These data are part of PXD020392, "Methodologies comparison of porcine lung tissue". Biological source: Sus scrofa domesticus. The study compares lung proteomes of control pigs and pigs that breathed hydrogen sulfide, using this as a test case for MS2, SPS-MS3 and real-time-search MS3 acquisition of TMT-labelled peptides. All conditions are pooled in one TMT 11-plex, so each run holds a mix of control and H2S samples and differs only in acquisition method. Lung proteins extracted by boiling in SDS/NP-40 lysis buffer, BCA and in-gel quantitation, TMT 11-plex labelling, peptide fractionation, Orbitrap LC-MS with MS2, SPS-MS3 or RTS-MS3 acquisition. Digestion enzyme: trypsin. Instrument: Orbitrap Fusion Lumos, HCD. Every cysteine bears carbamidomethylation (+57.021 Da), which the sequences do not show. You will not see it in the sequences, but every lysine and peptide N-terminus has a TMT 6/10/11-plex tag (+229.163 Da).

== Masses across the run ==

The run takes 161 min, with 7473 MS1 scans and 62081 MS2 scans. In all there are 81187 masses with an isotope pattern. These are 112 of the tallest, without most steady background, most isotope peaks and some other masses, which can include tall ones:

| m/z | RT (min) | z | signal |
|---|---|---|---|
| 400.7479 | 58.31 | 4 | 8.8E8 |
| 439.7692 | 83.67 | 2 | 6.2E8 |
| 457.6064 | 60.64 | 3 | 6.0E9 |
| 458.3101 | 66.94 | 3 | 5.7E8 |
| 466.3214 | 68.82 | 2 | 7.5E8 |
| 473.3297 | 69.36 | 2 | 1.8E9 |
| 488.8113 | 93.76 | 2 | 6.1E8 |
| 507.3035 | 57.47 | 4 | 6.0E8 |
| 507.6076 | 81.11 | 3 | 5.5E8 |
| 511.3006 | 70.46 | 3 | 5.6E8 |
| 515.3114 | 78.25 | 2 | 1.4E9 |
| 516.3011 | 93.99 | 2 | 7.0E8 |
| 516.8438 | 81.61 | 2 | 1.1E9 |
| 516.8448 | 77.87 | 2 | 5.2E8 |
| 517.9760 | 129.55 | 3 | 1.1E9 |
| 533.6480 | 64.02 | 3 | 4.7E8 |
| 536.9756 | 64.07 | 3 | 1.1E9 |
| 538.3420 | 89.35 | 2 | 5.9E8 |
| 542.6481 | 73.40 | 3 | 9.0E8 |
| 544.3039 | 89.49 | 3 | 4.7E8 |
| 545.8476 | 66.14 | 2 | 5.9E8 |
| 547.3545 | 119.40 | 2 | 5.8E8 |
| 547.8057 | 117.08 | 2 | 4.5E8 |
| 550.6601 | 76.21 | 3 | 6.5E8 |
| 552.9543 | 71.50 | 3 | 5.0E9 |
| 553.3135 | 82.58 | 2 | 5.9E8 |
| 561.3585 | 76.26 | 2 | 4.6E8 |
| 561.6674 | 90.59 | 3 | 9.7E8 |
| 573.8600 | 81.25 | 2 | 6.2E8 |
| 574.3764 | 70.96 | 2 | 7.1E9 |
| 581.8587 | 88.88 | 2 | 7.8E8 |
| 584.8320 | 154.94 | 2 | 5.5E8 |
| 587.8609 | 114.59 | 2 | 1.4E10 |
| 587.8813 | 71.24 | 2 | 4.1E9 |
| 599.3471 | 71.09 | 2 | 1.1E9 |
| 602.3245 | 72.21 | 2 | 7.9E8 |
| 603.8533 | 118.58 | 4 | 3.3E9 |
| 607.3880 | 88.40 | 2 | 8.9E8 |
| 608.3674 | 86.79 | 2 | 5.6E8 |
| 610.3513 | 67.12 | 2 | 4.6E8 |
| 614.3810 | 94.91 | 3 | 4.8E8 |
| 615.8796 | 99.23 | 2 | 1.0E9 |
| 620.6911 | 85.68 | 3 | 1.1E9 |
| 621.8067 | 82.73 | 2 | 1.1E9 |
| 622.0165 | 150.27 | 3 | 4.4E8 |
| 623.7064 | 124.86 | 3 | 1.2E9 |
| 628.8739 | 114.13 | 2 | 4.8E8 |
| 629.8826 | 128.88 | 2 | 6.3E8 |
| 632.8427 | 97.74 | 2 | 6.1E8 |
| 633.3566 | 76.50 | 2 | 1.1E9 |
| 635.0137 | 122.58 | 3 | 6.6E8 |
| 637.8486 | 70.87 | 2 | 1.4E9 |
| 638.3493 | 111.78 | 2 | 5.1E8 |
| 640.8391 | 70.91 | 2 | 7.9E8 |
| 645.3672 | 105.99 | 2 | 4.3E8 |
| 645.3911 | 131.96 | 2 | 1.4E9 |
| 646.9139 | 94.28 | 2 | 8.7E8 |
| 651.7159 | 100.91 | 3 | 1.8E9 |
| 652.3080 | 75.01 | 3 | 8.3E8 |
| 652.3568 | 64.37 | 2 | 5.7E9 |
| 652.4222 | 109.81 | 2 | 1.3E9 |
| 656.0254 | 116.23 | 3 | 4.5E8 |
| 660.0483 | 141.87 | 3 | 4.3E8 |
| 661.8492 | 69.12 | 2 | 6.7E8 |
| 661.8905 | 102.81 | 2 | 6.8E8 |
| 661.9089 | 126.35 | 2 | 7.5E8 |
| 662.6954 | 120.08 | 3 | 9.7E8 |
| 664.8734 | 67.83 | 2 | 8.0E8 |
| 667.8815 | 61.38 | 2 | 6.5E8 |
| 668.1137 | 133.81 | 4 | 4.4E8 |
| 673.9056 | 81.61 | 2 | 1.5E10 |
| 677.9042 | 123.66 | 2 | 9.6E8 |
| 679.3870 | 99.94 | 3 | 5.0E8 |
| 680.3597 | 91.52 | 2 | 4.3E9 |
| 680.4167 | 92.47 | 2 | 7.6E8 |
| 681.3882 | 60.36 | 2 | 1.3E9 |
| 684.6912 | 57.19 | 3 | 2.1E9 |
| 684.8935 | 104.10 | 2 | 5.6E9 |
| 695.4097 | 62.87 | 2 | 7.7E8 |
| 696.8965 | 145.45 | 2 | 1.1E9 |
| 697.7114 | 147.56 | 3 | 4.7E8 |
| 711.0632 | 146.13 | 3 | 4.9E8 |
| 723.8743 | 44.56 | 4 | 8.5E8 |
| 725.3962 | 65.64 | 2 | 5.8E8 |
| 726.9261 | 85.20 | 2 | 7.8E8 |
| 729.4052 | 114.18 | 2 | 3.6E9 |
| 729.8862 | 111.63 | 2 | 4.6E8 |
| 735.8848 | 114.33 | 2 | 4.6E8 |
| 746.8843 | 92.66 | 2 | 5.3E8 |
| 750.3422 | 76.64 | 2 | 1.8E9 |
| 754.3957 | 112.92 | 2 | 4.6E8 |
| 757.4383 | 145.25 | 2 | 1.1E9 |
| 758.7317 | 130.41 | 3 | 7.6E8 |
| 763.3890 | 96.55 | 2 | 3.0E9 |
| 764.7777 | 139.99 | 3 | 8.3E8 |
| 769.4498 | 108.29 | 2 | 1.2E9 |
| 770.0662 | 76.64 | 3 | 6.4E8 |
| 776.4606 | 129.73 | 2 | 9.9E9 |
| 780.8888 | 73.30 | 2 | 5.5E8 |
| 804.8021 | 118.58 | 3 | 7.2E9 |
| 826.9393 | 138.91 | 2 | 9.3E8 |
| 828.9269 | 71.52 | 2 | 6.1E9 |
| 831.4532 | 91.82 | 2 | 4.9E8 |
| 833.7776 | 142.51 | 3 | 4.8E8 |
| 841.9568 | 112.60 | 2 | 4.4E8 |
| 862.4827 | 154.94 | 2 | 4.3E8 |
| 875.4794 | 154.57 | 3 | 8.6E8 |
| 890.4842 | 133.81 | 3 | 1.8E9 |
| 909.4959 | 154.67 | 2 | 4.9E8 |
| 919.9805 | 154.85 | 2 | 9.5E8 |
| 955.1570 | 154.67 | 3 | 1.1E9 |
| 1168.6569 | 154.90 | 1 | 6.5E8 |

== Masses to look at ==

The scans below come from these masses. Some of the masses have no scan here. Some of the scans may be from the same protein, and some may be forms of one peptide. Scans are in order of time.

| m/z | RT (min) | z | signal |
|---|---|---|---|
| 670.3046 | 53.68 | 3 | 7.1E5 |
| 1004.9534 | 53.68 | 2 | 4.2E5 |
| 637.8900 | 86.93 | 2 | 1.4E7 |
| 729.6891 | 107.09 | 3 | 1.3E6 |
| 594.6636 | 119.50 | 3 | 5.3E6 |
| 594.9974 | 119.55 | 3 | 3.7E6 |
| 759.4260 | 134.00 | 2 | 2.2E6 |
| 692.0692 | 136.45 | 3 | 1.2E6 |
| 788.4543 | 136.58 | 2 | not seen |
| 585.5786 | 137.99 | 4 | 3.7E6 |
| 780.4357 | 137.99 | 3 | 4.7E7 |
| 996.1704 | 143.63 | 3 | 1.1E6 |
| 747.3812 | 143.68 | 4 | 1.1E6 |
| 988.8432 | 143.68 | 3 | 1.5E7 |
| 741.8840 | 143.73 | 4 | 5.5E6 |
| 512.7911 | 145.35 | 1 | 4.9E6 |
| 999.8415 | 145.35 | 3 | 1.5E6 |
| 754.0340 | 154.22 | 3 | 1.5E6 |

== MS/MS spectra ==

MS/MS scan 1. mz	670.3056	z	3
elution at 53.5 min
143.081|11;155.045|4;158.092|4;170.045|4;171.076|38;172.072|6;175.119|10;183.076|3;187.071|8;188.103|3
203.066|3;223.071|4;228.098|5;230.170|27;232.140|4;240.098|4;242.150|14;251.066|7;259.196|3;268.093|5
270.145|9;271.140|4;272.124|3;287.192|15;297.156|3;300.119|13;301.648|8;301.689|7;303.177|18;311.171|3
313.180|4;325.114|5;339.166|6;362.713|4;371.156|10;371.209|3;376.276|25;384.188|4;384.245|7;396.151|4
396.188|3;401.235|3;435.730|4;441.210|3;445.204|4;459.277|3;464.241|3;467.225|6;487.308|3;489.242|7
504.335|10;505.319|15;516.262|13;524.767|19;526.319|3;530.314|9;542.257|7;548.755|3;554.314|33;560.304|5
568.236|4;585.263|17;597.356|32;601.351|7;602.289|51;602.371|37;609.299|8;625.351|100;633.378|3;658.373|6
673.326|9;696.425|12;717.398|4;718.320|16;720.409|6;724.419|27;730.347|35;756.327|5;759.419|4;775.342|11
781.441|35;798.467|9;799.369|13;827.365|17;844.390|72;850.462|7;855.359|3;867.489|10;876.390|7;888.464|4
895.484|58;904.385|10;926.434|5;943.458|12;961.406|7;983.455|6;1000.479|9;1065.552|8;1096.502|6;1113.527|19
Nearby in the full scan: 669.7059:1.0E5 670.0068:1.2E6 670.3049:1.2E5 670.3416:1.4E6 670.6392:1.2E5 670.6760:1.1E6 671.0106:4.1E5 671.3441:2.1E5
Candidate: GNDSDGEGESDDPEK
Certainty: 0.90
Source protein: vesicle-fusing ATPase (VPS4B, A0A287BA12)
Explained peaks:
  230.17 cleaved tag
  259.20 a1
  287.19 b1
  301.69 y3^2
  376.28 y1
  401.24 b2
  487.31 y2-18
  505.32 y2
  516.26 b3
  602.37 y3
  717.40 y4
  718.32 b5
  775.34 b6
  876.39 a7
  904.39 b7
  961.41 b8

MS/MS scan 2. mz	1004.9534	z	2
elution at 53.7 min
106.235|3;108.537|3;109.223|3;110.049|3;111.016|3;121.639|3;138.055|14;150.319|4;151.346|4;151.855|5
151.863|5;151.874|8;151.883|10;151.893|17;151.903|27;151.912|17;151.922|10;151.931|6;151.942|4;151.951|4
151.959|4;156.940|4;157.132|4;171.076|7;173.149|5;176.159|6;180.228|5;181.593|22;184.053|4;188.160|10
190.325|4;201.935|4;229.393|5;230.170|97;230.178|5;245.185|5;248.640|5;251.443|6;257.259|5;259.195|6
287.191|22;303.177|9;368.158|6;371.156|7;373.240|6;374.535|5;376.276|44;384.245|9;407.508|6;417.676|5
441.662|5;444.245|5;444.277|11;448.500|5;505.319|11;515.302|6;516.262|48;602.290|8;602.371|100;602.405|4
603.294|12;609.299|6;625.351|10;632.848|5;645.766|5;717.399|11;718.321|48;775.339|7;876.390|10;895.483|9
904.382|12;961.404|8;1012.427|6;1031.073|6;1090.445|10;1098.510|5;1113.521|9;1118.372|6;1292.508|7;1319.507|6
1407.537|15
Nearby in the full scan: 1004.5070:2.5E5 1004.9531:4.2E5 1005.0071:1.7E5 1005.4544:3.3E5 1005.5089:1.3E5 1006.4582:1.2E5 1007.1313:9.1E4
Same neutral mass as scan 1, in a different charge state and at about the same time. Recurring here: scan 1's b5, b6, b7, b8, y1, y2, y3 and y4.
Candidate: GNDSDGEGESDDPEK
Certainty: 0.99
Source protein: vesicle-fusing ATPase (VPS4B, A0A287BA12)
Explained peaks:
  230.17 cleaved tag
  259.20 a1
  287.19 b1
  373.24 a2
  376.28 y1
  505.32 y2
  516.26 b3
  602.37 y3
  603.29 b4
  717.40 y4
  718.32 b5
  775.34 b6
  876.39 a7
  904.38 b7
  961.40 b8
  1090.45 b9
  1292.51 b11
  1407.54 b12

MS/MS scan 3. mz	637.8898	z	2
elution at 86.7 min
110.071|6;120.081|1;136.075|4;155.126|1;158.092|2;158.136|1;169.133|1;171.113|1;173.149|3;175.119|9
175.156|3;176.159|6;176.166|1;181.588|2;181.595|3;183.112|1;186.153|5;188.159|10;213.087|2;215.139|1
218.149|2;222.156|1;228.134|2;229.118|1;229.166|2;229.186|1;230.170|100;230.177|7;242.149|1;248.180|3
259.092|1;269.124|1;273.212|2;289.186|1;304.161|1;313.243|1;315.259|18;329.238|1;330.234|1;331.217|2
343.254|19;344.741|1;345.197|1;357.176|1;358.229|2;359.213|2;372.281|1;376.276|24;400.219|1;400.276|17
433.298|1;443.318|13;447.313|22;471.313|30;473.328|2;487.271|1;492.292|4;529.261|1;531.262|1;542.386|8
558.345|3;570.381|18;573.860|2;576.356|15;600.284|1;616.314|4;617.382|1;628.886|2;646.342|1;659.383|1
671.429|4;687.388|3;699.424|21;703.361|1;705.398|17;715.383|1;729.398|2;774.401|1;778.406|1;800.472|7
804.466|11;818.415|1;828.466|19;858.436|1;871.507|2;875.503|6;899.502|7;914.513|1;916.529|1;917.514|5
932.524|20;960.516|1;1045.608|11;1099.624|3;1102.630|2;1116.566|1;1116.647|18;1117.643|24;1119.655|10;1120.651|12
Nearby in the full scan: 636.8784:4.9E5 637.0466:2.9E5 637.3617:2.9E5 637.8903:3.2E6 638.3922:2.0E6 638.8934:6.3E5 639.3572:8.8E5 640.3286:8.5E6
Candidate: LGAVEEAK
Certainty: 0.99
Source protein: Alpha-aminoadipic semialdehyde dehydrogenase (A0A481AQ46)
Explained peaks:
  171.11 internal-AV
  228.13 internal-GAV
  229.12 internal-VE
  230.17 cleaved tag
  259.09 internal-EE
  315.26 a1
  343.25 b1
  357.18 internal-GAVE
  372.28 a2
  376.28 y1
  400.28 b2
  443.32 a3
  447.31 y2
  471.31 b3
  542.39 a4
  558.35 y3-18
  570.38 b4
  576.36 y3
  628.89 prec-18^2
  671.43 a5
  687.39 y4-18
  699.42 b5
  705.40 y4
  800.47 a6
  804.47 y5
  828.47 b6
  871.51 a7
  875.50 y6
  899.50 b7
  914.51 y7-18
  932.52 y7

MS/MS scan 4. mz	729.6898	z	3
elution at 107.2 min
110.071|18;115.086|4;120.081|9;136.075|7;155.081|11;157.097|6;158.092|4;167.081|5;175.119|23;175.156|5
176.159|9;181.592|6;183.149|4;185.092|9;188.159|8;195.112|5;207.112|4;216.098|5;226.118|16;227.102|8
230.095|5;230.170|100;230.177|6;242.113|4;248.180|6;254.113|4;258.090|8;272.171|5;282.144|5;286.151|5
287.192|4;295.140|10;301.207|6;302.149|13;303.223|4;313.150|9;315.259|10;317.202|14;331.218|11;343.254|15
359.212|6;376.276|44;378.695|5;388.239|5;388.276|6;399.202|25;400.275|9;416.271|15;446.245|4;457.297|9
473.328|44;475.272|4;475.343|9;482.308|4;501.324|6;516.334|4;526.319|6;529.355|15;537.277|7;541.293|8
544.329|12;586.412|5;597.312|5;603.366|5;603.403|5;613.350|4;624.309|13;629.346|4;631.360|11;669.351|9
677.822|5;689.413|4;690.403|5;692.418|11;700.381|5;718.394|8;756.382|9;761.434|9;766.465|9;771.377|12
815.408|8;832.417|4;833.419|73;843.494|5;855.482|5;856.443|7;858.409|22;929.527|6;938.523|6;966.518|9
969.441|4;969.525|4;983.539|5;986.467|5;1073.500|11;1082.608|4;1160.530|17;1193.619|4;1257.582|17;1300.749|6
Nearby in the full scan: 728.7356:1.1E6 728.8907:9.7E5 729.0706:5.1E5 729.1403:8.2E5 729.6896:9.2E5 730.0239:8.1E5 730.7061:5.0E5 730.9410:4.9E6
Candidate: LGGSSSDPPSSQSFSSFQR
Certainty: 0.99
Source protein: Beta-1-syntrophin (A0A4X1T530)
Explained peaks:
  120.08 F immonium
  158.09 y1-17
  175.12 y1
  230.17 cleaved tag
  282.14 internal-PPS
  286.15 y2-17
  315.26 a1
  343.25 b1
  400.28 b2
  457.30 b3
  516.33 a4
  526.32 b4-18
  537.28 y4
  544.33 b4
  603.37 a5
  613.35 b5-18
  624.31 y5
  631.36 b5
  677.82 y12^2
  700.38 b6-18
  718.39 b6
  771.38 y6
  815.41 b7-18
  833.42 b7
  858.41 y7
  969.44 y8-17
  986.47 y8
  1073.50 y9
  1160.53 y10
  1257.58 y11
Likely interfering peptide: SVIYYQVK, 2+, precursor 729.44. Ions: y1 376.28, b2 416.27, y2 475.34, b3 529.36, y3 603.40, b4 692.42, y4 766.47, b5 855.48, y5 929.53, b6 983.54, b7 1082.61

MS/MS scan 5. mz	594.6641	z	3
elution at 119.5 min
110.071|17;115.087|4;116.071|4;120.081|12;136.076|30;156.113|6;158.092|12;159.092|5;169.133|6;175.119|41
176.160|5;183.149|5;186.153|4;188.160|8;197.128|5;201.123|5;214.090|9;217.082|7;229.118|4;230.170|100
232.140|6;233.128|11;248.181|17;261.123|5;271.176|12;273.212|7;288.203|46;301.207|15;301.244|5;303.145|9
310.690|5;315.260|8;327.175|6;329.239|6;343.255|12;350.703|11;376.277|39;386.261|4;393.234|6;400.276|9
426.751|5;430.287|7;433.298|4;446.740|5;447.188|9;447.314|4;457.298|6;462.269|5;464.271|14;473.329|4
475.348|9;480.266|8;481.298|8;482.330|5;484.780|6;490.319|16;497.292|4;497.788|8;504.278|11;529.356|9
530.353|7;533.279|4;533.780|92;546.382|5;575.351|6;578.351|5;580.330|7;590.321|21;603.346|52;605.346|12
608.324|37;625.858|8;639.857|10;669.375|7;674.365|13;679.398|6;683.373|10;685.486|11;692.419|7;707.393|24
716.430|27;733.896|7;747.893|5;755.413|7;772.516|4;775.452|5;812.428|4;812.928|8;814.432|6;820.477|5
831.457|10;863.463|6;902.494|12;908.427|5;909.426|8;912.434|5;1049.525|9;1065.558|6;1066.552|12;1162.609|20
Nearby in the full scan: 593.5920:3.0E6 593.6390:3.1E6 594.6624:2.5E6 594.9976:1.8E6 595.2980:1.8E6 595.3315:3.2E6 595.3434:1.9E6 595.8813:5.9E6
Candidate: AYRPYADLVSEIR
Certainty: 0.99
Source protein: Interferon-induced protein 44-like (A0A4X1UQ31)
Explained peaks:
  136.08 Y immonium
  158.09 y1-17
  175.12 y1
  201.12 internal-DL-28
  217.08 internal-SE
  229.12 internal-DL
  230.17 cleaved tag
  233.13 internal-PY-28
  261.12 internal-PY
  271.18 y2-17
  273.21 a1
  288.20 y2
  301.21 b1
  310.69 b3^2
  350.70 b4-17^2
  447.19 internal-PYAD
  464.27 b2
  504.28 y4
  533.28 y9^2
  533.78 b7^2
  590.32 b8^2
  603.35 y5
  639.86 b9^2
  674.37 b10-18^2
  683.37 b10^2
  716.43 y6
  747.89 b11^2
  814.43 y7-17
  831.46 y7
  863.46 b5-17
  902.49 y8
  1049.53 b7-17
  1065.56 y9
  1066.55 b7
  1162.61 y10

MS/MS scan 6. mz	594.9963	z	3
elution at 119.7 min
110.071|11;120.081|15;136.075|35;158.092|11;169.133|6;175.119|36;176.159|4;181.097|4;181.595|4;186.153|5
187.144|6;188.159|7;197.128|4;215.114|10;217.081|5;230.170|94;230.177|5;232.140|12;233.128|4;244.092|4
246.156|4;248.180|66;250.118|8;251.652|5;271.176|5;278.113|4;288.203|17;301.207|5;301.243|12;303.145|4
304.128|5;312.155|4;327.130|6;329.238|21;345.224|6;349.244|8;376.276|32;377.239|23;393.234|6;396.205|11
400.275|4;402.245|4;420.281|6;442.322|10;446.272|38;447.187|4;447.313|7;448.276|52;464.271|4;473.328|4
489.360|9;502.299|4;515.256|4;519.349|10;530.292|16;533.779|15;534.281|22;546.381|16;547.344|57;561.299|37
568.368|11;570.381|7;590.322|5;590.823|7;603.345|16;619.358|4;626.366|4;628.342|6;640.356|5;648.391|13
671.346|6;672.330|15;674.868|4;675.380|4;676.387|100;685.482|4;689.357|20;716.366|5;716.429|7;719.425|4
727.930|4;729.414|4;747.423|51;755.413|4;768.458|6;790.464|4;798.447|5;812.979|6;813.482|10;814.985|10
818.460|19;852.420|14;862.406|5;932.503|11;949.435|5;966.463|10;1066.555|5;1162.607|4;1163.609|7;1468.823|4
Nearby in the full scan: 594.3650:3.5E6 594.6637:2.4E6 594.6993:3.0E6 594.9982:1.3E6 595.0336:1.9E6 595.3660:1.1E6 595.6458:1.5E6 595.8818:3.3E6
Candidate: AYRPYADLVSEIR isolated at M+1
Certainty: 0.70
Source protein: Interferon-induced protein 44-like (A0A4X1UQ31), if the peptide is right
Explained peaks:
  136.08 Y immonium
  158.09 y1-17
  175.12 y1
  230.17 cleaved tag
  271.18 y2-17
  288.20 y2
  301.21 b1
  464.27 b2
  533.78 b7^2
  534.28 b7^2+i
  590.32 b8^2
  590.82 b8^2+i
  603.35 y5
  716.43 y6
  1066.56 b7
  1162.61 y10
  1163.61 y10+i

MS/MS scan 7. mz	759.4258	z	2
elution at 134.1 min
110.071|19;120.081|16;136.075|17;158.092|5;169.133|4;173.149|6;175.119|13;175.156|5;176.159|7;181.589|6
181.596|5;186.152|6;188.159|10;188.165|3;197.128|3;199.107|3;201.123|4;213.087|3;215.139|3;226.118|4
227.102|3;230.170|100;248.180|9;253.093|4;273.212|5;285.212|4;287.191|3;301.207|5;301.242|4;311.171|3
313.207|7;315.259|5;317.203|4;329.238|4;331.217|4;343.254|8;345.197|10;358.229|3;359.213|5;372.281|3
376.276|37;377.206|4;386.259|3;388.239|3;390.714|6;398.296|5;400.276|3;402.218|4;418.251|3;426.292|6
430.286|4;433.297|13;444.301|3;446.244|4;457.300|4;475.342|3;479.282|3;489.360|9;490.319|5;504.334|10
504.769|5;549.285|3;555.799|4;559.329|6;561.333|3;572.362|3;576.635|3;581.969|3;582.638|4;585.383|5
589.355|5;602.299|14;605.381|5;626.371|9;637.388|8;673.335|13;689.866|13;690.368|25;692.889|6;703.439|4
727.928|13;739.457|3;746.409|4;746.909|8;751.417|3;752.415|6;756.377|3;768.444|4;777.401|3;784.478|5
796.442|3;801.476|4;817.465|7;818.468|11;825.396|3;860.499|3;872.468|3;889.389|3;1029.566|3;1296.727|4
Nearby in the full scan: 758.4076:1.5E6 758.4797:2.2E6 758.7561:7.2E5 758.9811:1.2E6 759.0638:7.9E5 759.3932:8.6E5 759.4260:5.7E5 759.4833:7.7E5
Candidate: M(ox)LYLDFGGK
Certainty: 0.80
Source protein: Beta-1-syntrophin (A0A4X1T530), if the peptide is right
Explained peaks:
  120.08 F immonium
  136.08 Y immonium
  230.17 cleaved tag
  376.28 y1
  377.21 b1
  426.29 b2-64
  433.30 y2
  490.32 y3
  589.36 b3-64
  637.39 y4
  752.42 y5
  817.47 b5-64
Likely interfering peptide: GEADAM(ox)SLDGGFIYTAGK, 3+, precursor 759.72. Ions: y3 504.33, b4 602.30, y4 605.38, b5 673.34, y5 768.44

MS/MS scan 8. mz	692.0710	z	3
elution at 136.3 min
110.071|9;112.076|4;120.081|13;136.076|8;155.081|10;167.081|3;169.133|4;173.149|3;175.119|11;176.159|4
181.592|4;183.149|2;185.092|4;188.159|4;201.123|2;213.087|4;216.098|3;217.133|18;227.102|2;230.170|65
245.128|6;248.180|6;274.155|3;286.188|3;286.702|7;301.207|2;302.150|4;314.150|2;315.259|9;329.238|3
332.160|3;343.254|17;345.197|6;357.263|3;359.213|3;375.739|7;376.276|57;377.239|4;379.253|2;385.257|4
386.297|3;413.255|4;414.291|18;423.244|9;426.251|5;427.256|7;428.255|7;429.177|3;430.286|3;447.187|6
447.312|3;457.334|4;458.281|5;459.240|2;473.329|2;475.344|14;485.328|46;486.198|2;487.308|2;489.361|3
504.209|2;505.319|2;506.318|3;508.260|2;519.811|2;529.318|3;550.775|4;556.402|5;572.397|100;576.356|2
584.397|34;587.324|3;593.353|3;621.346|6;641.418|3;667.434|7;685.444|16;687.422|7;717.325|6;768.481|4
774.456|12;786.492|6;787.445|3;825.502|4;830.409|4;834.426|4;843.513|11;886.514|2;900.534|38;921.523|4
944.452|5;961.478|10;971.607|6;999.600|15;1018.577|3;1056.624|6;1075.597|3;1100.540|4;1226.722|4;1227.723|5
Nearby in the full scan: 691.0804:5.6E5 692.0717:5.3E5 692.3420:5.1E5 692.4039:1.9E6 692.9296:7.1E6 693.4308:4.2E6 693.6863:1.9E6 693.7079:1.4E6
Candidate: IAAVTTGGVGPFSDPVK
Certainty: 0.99
Source protein: Tyrosine-protein kinase Mer (MERTK, A0A0B8RVQ2)
Explained peaks:
  120.08 F immonium
  155.08 internal-GP
  185.09 internal-DP-28
  201.12 internal-VT
  213.09 internal-DP
  216.10 internal-TGG
  217.13 internal-PF-28
  230.17 cleaved tag
  245.13 internal-PF
  286.70 y3^2
  302.15 internal-GPF
  314.15 internal-PFS-18
  315.26 a1
  332.16 internal-PFS
  343.25 b1
  376.28 y1
  386.30 a2
  414.29 b2
  447.19 internal-PFSD
  457.33 a3
  475.34 y2
  485.33 b3
  556.40 a4
  572.40 y3
  584.40 b4
  667.43 b5-18
  685.44 b5
  687.42 y4
  768.48 b6-18
  774.46 y5
  786.49 b6
  825.50 b7-18
  843.51 b7
  900.53 b8
  921.52 y6
  971.61 a9
  999.60 b9
  1018.58 y7
  1056.62 b10
  1075.60 y8

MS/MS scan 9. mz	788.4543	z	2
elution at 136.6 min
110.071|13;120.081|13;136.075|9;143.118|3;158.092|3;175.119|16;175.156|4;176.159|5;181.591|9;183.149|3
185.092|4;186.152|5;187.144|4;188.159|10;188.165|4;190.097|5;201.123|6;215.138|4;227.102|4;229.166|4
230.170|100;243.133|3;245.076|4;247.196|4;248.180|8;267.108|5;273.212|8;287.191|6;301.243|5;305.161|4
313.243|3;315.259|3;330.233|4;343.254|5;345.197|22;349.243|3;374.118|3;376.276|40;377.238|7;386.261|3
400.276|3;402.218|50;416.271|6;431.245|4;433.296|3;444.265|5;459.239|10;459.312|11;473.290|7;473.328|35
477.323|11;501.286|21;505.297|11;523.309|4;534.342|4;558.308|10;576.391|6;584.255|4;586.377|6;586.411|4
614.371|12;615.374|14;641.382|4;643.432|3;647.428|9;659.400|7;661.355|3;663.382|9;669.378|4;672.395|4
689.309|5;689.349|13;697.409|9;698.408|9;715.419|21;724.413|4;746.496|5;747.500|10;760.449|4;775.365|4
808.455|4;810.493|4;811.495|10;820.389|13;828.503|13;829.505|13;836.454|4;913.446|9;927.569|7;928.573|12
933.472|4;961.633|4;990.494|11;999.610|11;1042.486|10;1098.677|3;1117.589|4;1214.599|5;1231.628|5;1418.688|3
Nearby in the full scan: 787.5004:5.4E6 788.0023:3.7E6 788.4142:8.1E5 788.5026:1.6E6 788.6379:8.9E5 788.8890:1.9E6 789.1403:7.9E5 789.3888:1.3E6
Candidate: DVNMMLGIPK
Certainty: 0.99
Source protein: Interferon-induced protein 44-like (A0A4X1UQ31)
Explained peaks:
  230.17 cleaved tag
  345.20 b1
  376.28 y1
  416.27 a2
  444.27 b2
  473.33 y2
  501.29 y7-17^2
  558.31 b3
  586.41 y3
  643.43 y4
  661.36 a4
  689.35 b4
  820.39 b5
  933.47 b6
  990.49 b7
Likely interfering peptide: GDVLTIVAVTK, 2+, precursor 787.50. Ions: b2 402.22, y2 477.32, y3 576.39, b4 614.37, y4 647.43, b5 715.42, y5 746.50, b6 828.50, b7 927.57

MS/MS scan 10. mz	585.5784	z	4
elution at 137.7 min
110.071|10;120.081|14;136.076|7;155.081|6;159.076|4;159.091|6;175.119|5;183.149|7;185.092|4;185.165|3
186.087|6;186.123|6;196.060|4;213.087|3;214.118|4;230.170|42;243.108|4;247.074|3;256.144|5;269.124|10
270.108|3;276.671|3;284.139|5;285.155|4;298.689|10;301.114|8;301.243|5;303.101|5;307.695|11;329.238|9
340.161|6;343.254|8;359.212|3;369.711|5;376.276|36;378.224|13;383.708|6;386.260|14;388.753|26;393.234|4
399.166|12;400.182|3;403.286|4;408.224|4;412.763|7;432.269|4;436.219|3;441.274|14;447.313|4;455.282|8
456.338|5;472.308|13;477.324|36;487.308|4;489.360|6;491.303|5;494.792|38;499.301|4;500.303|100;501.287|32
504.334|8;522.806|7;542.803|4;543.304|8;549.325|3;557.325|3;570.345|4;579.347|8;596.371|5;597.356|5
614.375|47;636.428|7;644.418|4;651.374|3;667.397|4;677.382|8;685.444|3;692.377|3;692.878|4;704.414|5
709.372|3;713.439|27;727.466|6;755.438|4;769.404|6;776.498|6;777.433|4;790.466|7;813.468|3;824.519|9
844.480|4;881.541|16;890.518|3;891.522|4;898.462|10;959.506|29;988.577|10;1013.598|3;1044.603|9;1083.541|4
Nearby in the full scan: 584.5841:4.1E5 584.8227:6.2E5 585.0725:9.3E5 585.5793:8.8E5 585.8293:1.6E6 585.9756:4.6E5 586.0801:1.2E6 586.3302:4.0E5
Candidate: VGNPWDANVLYGPLHTK
Certainty: 0.99
Source protein: Alpha-aminoadipic semialdehyde dehydrogenase (A0A481AQ46)
Explained peaks:
  110.07 H immonium
  136.08 Y immonium
  155.08 internal-GP
  159.09 W immonium
  186.09 internal-AN
  186.12 internal-NV-28
  214.12 internal-NV
  230.17 cleaved tag
  256.14 internal-PW-28
  269.12 internal-GNP
  284.14 internal-PW
  285.16 internal-ANV
  298.69 y3-18^2
  301.11 internal-DAN
  301.24 a1
  307.70 y3^2
  329.24 b1
  376.28 y1
  386.26 b2
  399.17 internal-PWD
  400.18 internal-DANV
  412.76 y5^2
  432.27 y6-18^2
  441.27 y6^2
  472.31 a3
  477.32 y2
  500.30 b3
  522.81 y7^2
  570.35 y8-18^2
  579.35 y8^2
  596.37 y3-18
  597.36 b4
  727.47 y4
  824.52 y5
  881.54 y6
  898.46 b6
  1044.60 y7
  1083.54 b8

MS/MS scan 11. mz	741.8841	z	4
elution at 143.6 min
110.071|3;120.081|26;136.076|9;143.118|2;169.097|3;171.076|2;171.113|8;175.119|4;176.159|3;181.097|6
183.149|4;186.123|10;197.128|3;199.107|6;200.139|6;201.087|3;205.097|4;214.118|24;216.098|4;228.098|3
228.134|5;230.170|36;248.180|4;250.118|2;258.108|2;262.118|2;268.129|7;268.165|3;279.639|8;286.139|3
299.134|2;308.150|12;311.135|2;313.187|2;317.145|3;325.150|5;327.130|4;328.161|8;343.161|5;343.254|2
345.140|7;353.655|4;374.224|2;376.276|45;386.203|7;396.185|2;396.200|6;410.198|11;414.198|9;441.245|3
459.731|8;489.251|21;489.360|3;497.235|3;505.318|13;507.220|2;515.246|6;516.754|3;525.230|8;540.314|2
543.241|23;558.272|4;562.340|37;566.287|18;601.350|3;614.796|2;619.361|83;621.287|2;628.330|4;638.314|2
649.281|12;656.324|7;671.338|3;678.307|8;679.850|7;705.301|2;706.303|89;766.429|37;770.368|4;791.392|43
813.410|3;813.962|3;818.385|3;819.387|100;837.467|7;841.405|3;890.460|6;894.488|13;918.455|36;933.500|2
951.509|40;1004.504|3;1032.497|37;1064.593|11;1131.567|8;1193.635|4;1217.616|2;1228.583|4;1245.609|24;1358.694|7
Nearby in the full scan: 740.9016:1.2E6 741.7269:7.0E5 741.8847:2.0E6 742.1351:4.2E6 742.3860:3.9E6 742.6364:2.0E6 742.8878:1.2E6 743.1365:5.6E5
Candidate: GSDCGIVNVNIPTSGAEIGGAFGGEK
Certainty: 0.99
Source protein: Alpha-aminoadipic semialdehyde dehydrogenase (A0A481AQ46)
Explained peaks:
  120.08 F immonium
  143.12 internal-GI-28
  171.11 internal-GI
  181.10 internal-PT-18
  186.12 internal-VN-28
  199.11 internal-PT
  200.14 internal-NI-28
  201.09 internal-AE
  205.10 internal-FG
  214.12 internal-VN
  216.10 internal-SGA
  228.13 internal-NI
  230.17 cleaved tag
  258.11 internal-GAE
  262.12 internal-FGG
  268.13 internal-PTS-18
  286.14 internal-PTS
  313.19 internal-VNV
  317.15 internal-TSGA
  328.16 internal-NVN
  343.16 internal-PTSG
  345.14 internal-SGAE
  374.22 b2
  376.28 y1
  414.20 internal-PTSGA
  441.25 internal-NVNI
  489.25 b3
  505.32 y2
  543.24 internal-PTSGAE
  562.34 y3
  601.35 y4-18
  619.36 y4
  621.29 a4
  649.28 b4
  678.31 a5
  706.30 b5
  766.43 y5
  791.39 a6
  819.39 b6
  837.47 y6
  890.46 a7
  894.49 y7
  918.46 b7
  933.50 y8-18
  951.51 y8
  1004.50 a8
  1032.50 b8
  1064.59 y9
  1131.57 b9
  1193.64 y10
  1217.62 a10
  1228.58 b10-17
  1245.61 b10
  1358.69 b11

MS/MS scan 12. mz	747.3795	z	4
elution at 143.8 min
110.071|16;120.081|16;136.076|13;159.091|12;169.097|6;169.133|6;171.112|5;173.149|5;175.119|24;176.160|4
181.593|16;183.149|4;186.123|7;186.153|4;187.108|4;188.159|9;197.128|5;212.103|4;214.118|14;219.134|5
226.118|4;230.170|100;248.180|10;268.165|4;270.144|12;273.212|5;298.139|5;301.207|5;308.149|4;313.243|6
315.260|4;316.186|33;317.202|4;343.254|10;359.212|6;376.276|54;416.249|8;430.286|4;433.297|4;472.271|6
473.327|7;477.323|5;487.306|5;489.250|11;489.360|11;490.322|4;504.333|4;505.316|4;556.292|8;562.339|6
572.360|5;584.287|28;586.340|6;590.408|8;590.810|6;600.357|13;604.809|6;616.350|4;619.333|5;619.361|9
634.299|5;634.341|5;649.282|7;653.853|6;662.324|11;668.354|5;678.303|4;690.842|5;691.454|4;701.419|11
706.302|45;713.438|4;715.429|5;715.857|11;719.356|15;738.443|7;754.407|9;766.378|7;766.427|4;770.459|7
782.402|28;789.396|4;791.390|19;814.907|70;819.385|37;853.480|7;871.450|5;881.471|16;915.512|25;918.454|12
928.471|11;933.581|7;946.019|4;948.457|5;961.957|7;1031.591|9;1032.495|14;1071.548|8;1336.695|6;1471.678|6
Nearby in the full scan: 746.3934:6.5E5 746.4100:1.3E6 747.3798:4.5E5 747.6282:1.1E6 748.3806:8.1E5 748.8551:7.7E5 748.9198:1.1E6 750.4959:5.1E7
Compared with scan 11, this peptide measures about 21.98 Da heavier. The peaks in common include that scan's b6, b7, b8, y1, y2, y3, y4 and y5.
Candidate: GSDCGIVNVNIPTSGAEIGGAFGGEK with a sodium ion in place of a proton (+21.982 Da) (unlocalised)
Certainty: 0.90
Source protein: Alpha-aminoadipic semialdehyde dehydrogenase (A0A481AQ46)
Explained peaks:
  120.08 F immonium
  230.17 cleaved tag
  376.28 y1
  487.31 y2-18
  489.25 b3
  505.32 y2
  562.34 y3
  619.36 y4
  649.28 b4
  678.30 a5
  706.30 b5
  715.86 y13^2
  766.38 y14^2
  766.43 y5
  791.39 a6
  814.91 y15^2
  819.39 b6
  871.45 y16^2
  918.45 b7
  928.47 y17^2
  1032.50 b8

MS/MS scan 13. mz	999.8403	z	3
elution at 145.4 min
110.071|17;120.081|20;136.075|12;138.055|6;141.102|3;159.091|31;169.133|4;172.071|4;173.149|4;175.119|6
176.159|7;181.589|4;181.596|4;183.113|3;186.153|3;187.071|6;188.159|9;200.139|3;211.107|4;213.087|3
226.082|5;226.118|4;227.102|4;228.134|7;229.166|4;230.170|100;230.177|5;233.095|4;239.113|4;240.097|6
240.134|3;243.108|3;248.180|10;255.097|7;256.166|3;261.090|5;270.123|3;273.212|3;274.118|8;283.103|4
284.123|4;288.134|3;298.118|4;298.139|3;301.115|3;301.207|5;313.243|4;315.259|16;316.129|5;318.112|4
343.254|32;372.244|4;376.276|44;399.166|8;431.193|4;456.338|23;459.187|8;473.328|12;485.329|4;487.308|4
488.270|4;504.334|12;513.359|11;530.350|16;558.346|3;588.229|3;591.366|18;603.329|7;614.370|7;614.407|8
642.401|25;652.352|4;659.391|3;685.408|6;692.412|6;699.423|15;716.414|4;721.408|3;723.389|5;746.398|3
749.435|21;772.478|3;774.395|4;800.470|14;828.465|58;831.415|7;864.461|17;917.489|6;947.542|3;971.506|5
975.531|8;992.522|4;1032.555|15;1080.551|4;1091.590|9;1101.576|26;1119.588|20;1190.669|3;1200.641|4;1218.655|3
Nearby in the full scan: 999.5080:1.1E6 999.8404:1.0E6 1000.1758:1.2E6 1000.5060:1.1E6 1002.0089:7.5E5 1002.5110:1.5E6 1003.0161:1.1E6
Candidate: ILGEGEFGSVMEGNLNQQDGTSQK isolated at M+1
Certainty: 0.98
Source protein: Tyrosine-protein kinase Mer (MERTK, A0A0B8RVQ2)
Explained peaks:
  120.08 F immonium
  172.07 internal-GN
  187.07 internal-GE
  200.14 internal-NL-28
  228.13 internal-NL
  230.17 cleaved tag
  233.10 internal-ME-28
  243.11 internal-NQ
  261.09 internal-ME
  283.10 internal-EGN-18
  301.12 internal-EGN
  315.26 a1
  318.11 internal-MEG
  343.25 b1
  376.28 y1
  456.34 b2
  487.31 y2-17
  504.33 y2
  513.36 b3
  591.37 y3
  614.41 a4
  642.40 b4
  692.41 y4
  699.42 b5
  749.44 y5
  800.47 a6
  828.47 b6
  864.46 y6
  947.54 a7
  975.53 b7
  992.52 y7
  1032.56 b8
  1091.59 a9
  1101.58 b9-18
  1119.59 b9
  1200.64 b10-18
  1218.66 b10

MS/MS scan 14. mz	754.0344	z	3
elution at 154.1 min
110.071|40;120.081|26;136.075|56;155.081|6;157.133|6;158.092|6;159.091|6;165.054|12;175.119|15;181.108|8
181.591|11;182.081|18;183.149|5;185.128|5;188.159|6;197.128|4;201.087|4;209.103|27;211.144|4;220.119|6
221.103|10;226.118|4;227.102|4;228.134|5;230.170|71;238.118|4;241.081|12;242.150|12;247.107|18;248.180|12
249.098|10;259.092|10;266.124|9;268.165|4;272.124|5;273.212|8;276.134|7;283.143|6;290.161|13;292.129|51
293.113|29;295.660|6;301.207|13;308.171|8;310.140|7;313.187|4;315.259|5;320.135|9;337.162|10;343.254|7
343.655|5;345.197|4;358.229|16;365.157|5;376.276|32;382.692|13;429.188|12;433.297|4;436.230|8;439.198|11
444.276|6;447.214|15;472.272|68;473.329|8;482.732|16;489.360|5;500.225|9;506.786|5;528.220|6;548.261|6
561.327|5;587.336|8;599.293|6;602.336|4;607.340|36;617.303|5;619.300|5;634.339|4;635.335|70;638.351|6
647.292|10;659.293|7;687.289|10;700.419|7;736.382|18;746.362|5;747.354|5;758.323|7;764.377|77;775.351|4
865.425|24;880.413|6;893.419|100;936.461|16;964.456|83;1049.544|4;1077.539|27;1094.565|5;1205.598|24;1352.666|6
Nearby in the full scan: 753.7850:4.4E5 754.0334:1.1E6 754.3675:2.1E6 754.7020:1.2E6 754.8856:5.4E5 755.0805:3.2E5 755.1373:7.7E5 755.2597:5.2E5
Candidate: AGNYEEALQFYQHAVQY
Certainty: 0.99
Source protein: vesicle-fusing ATPase (VPS4B, A0A287BA12)
Explained peaks:
  110.07 H immonium
  120.08 F immonium
  136.08 Y immonium
  157.13 internal-AL-28
  181.11 internal-HA-28
  182.08 y1
  185.13 internal-AL
  201.09 internal-EA
  209.10 internal-HA
  228.13 internal-VQ
  230.17 cleaved tag
  241.08 internal-EE-18
  242.15 internal-LQ
  259.09 internal-EE
  266.12 internal-QH
  273.21 a1
  276.13 internal-QF
  292.13 y2-18
  293.11 y2-17
  301.21 b1
  308.17 internal-HAV
  310.14 y2
  313.19 internal-ALQ
  337.16 internal-QHA
  358.23 b2
  429.19 internal-YQH
  436.23 internal-QHAV
  439.20 internal-QFY
  444.28 a3
  472.27 b3
  500.23 internal-YQHA
  607.34 a4
  617.30 y5
  635.34 b4
  736.38 a5
  746.36 b5-18
  747.35 b5-17
  764.38 b5
  865.43 a6
  893.42 b6
  936.46 a7
  964.46 b7
  1049.54 a8
  1077.54 b8
  1205.60 b9
  1352.67 b10

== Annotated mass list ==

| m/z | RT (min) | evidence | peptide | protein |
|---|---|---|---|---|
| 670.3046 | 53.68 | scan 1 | GNDSDGEGESDDPEK | VPS4B |
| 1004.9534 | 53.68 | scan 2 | GNDSDGEGESDDPEK | VPS4B |
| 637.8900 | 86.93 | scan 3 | LGAVEEAK | Alpha-aminoadipic semialdehyde dehydrogenase (A0A481AQ46) |
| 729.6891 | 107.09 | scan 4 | LGGSSSDPPSSQSFSSFQR | Beta-1-syntrophin (A0A4X1T530) |
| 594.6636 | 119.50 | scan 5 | AYRPYADLVSEIR | Interferon-induced protein 44-like (A0A4X1UQ31) |
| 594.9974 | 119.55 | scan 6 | AYRPYADLVSEIR isolated at M+1 (uncertain) | Interferon-induced protein 44-like (A0A4X1UQ31), if the peptide is right |
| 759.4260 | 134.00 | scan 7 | M(ox)LYLDFGGK (uncertain) | Beta-1-syntrophin (A0A4X1T530), if the peptide is right |
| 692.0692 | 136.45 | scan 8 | IAAVTTGGVGPFSDPVK | MERTK |
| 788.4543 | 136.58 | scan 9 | DVNMMLGIPK | Interferon-induced protein 44-like (A0A4X1UQ31) |
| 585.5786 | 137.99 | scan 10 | VGNPWDANVLYGPLHTK | Alpha-aminoadipic semialdehyde dehydrogenase (A0A481AQ46) |
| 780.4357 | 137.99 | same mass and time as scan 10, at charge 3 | VGNPWDANVLYGPLHTK | Alpha-aminoadipic semialdehyde dehydrogenase (A0A481AQ46) |
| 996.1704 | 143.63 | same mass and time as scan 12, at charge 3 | GSDCGIVNVNIPTSGAEIGGAFGGEK plus a sodium ion in place of a proton (+21.982 Da), site not determined | Alpha-aminoadipic semialdehyde dehydrogenase (A0A481AQ46) |
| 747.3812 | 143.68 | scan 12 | GSDCGIVNVNIPTSGAEIGGAFGGEK with a sodium ion in place of a proton (+21.982 Da); the site is not settled | Alpha-aminoadipic semialdehyde dehydrogenase (A0A481AQ46) |
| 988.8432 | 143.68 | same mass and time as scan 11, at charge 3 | GSDCGIVNVNIPTSGAEIGGAFGGEK | Alpha-aminoadipic semialdehyde dehydrogenase (A0A481AQ46) |
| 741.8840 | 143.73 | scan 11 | GSDCGIVNVNIPTSGAEIGGAFGGEK | Alpha-aminoadipic semialdehyde dehydrogenase (A0A481AQ46) |
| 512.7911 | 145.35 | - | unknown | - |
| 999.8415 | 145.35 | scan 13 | ILGEGEFGSVMEGNLNQQDGTSQK isolated at M+1 | MERTK |
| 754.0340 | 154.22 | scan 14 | AGNYEEALQFYQHAVQY | VPS4B |

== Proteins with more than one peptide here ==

- Scans 1, 2 and 14: 2 peptides of vesicle-fusing ATPase (VPS4B, A0A287BA12). These scans cover residues 24-40 and 99-113 of its 444 residues.
- Scans 3, 10, 11 and 12: 3 peptides of Alpha-aminoadipic semialdehyde dehydrogenase (A0A481AQ46). These scans cover residues 377-393, 400-407 and 493-518 of its 557 residues.
- Scans 5 and 9: 2 peptides of Interferon-induced protein 44-like (A0A4X1UQ31). These scans cover residues 294-306 and 493-502 of its 546 residues. Scan 6 may belong here too.
- Scans 8 and 13: 2 peptides of Tyrosine-protein kinase Mer (MERTK, A0A0B8RVQ2). These scans cover residues 460-476 and 591-614 of its 998 residues.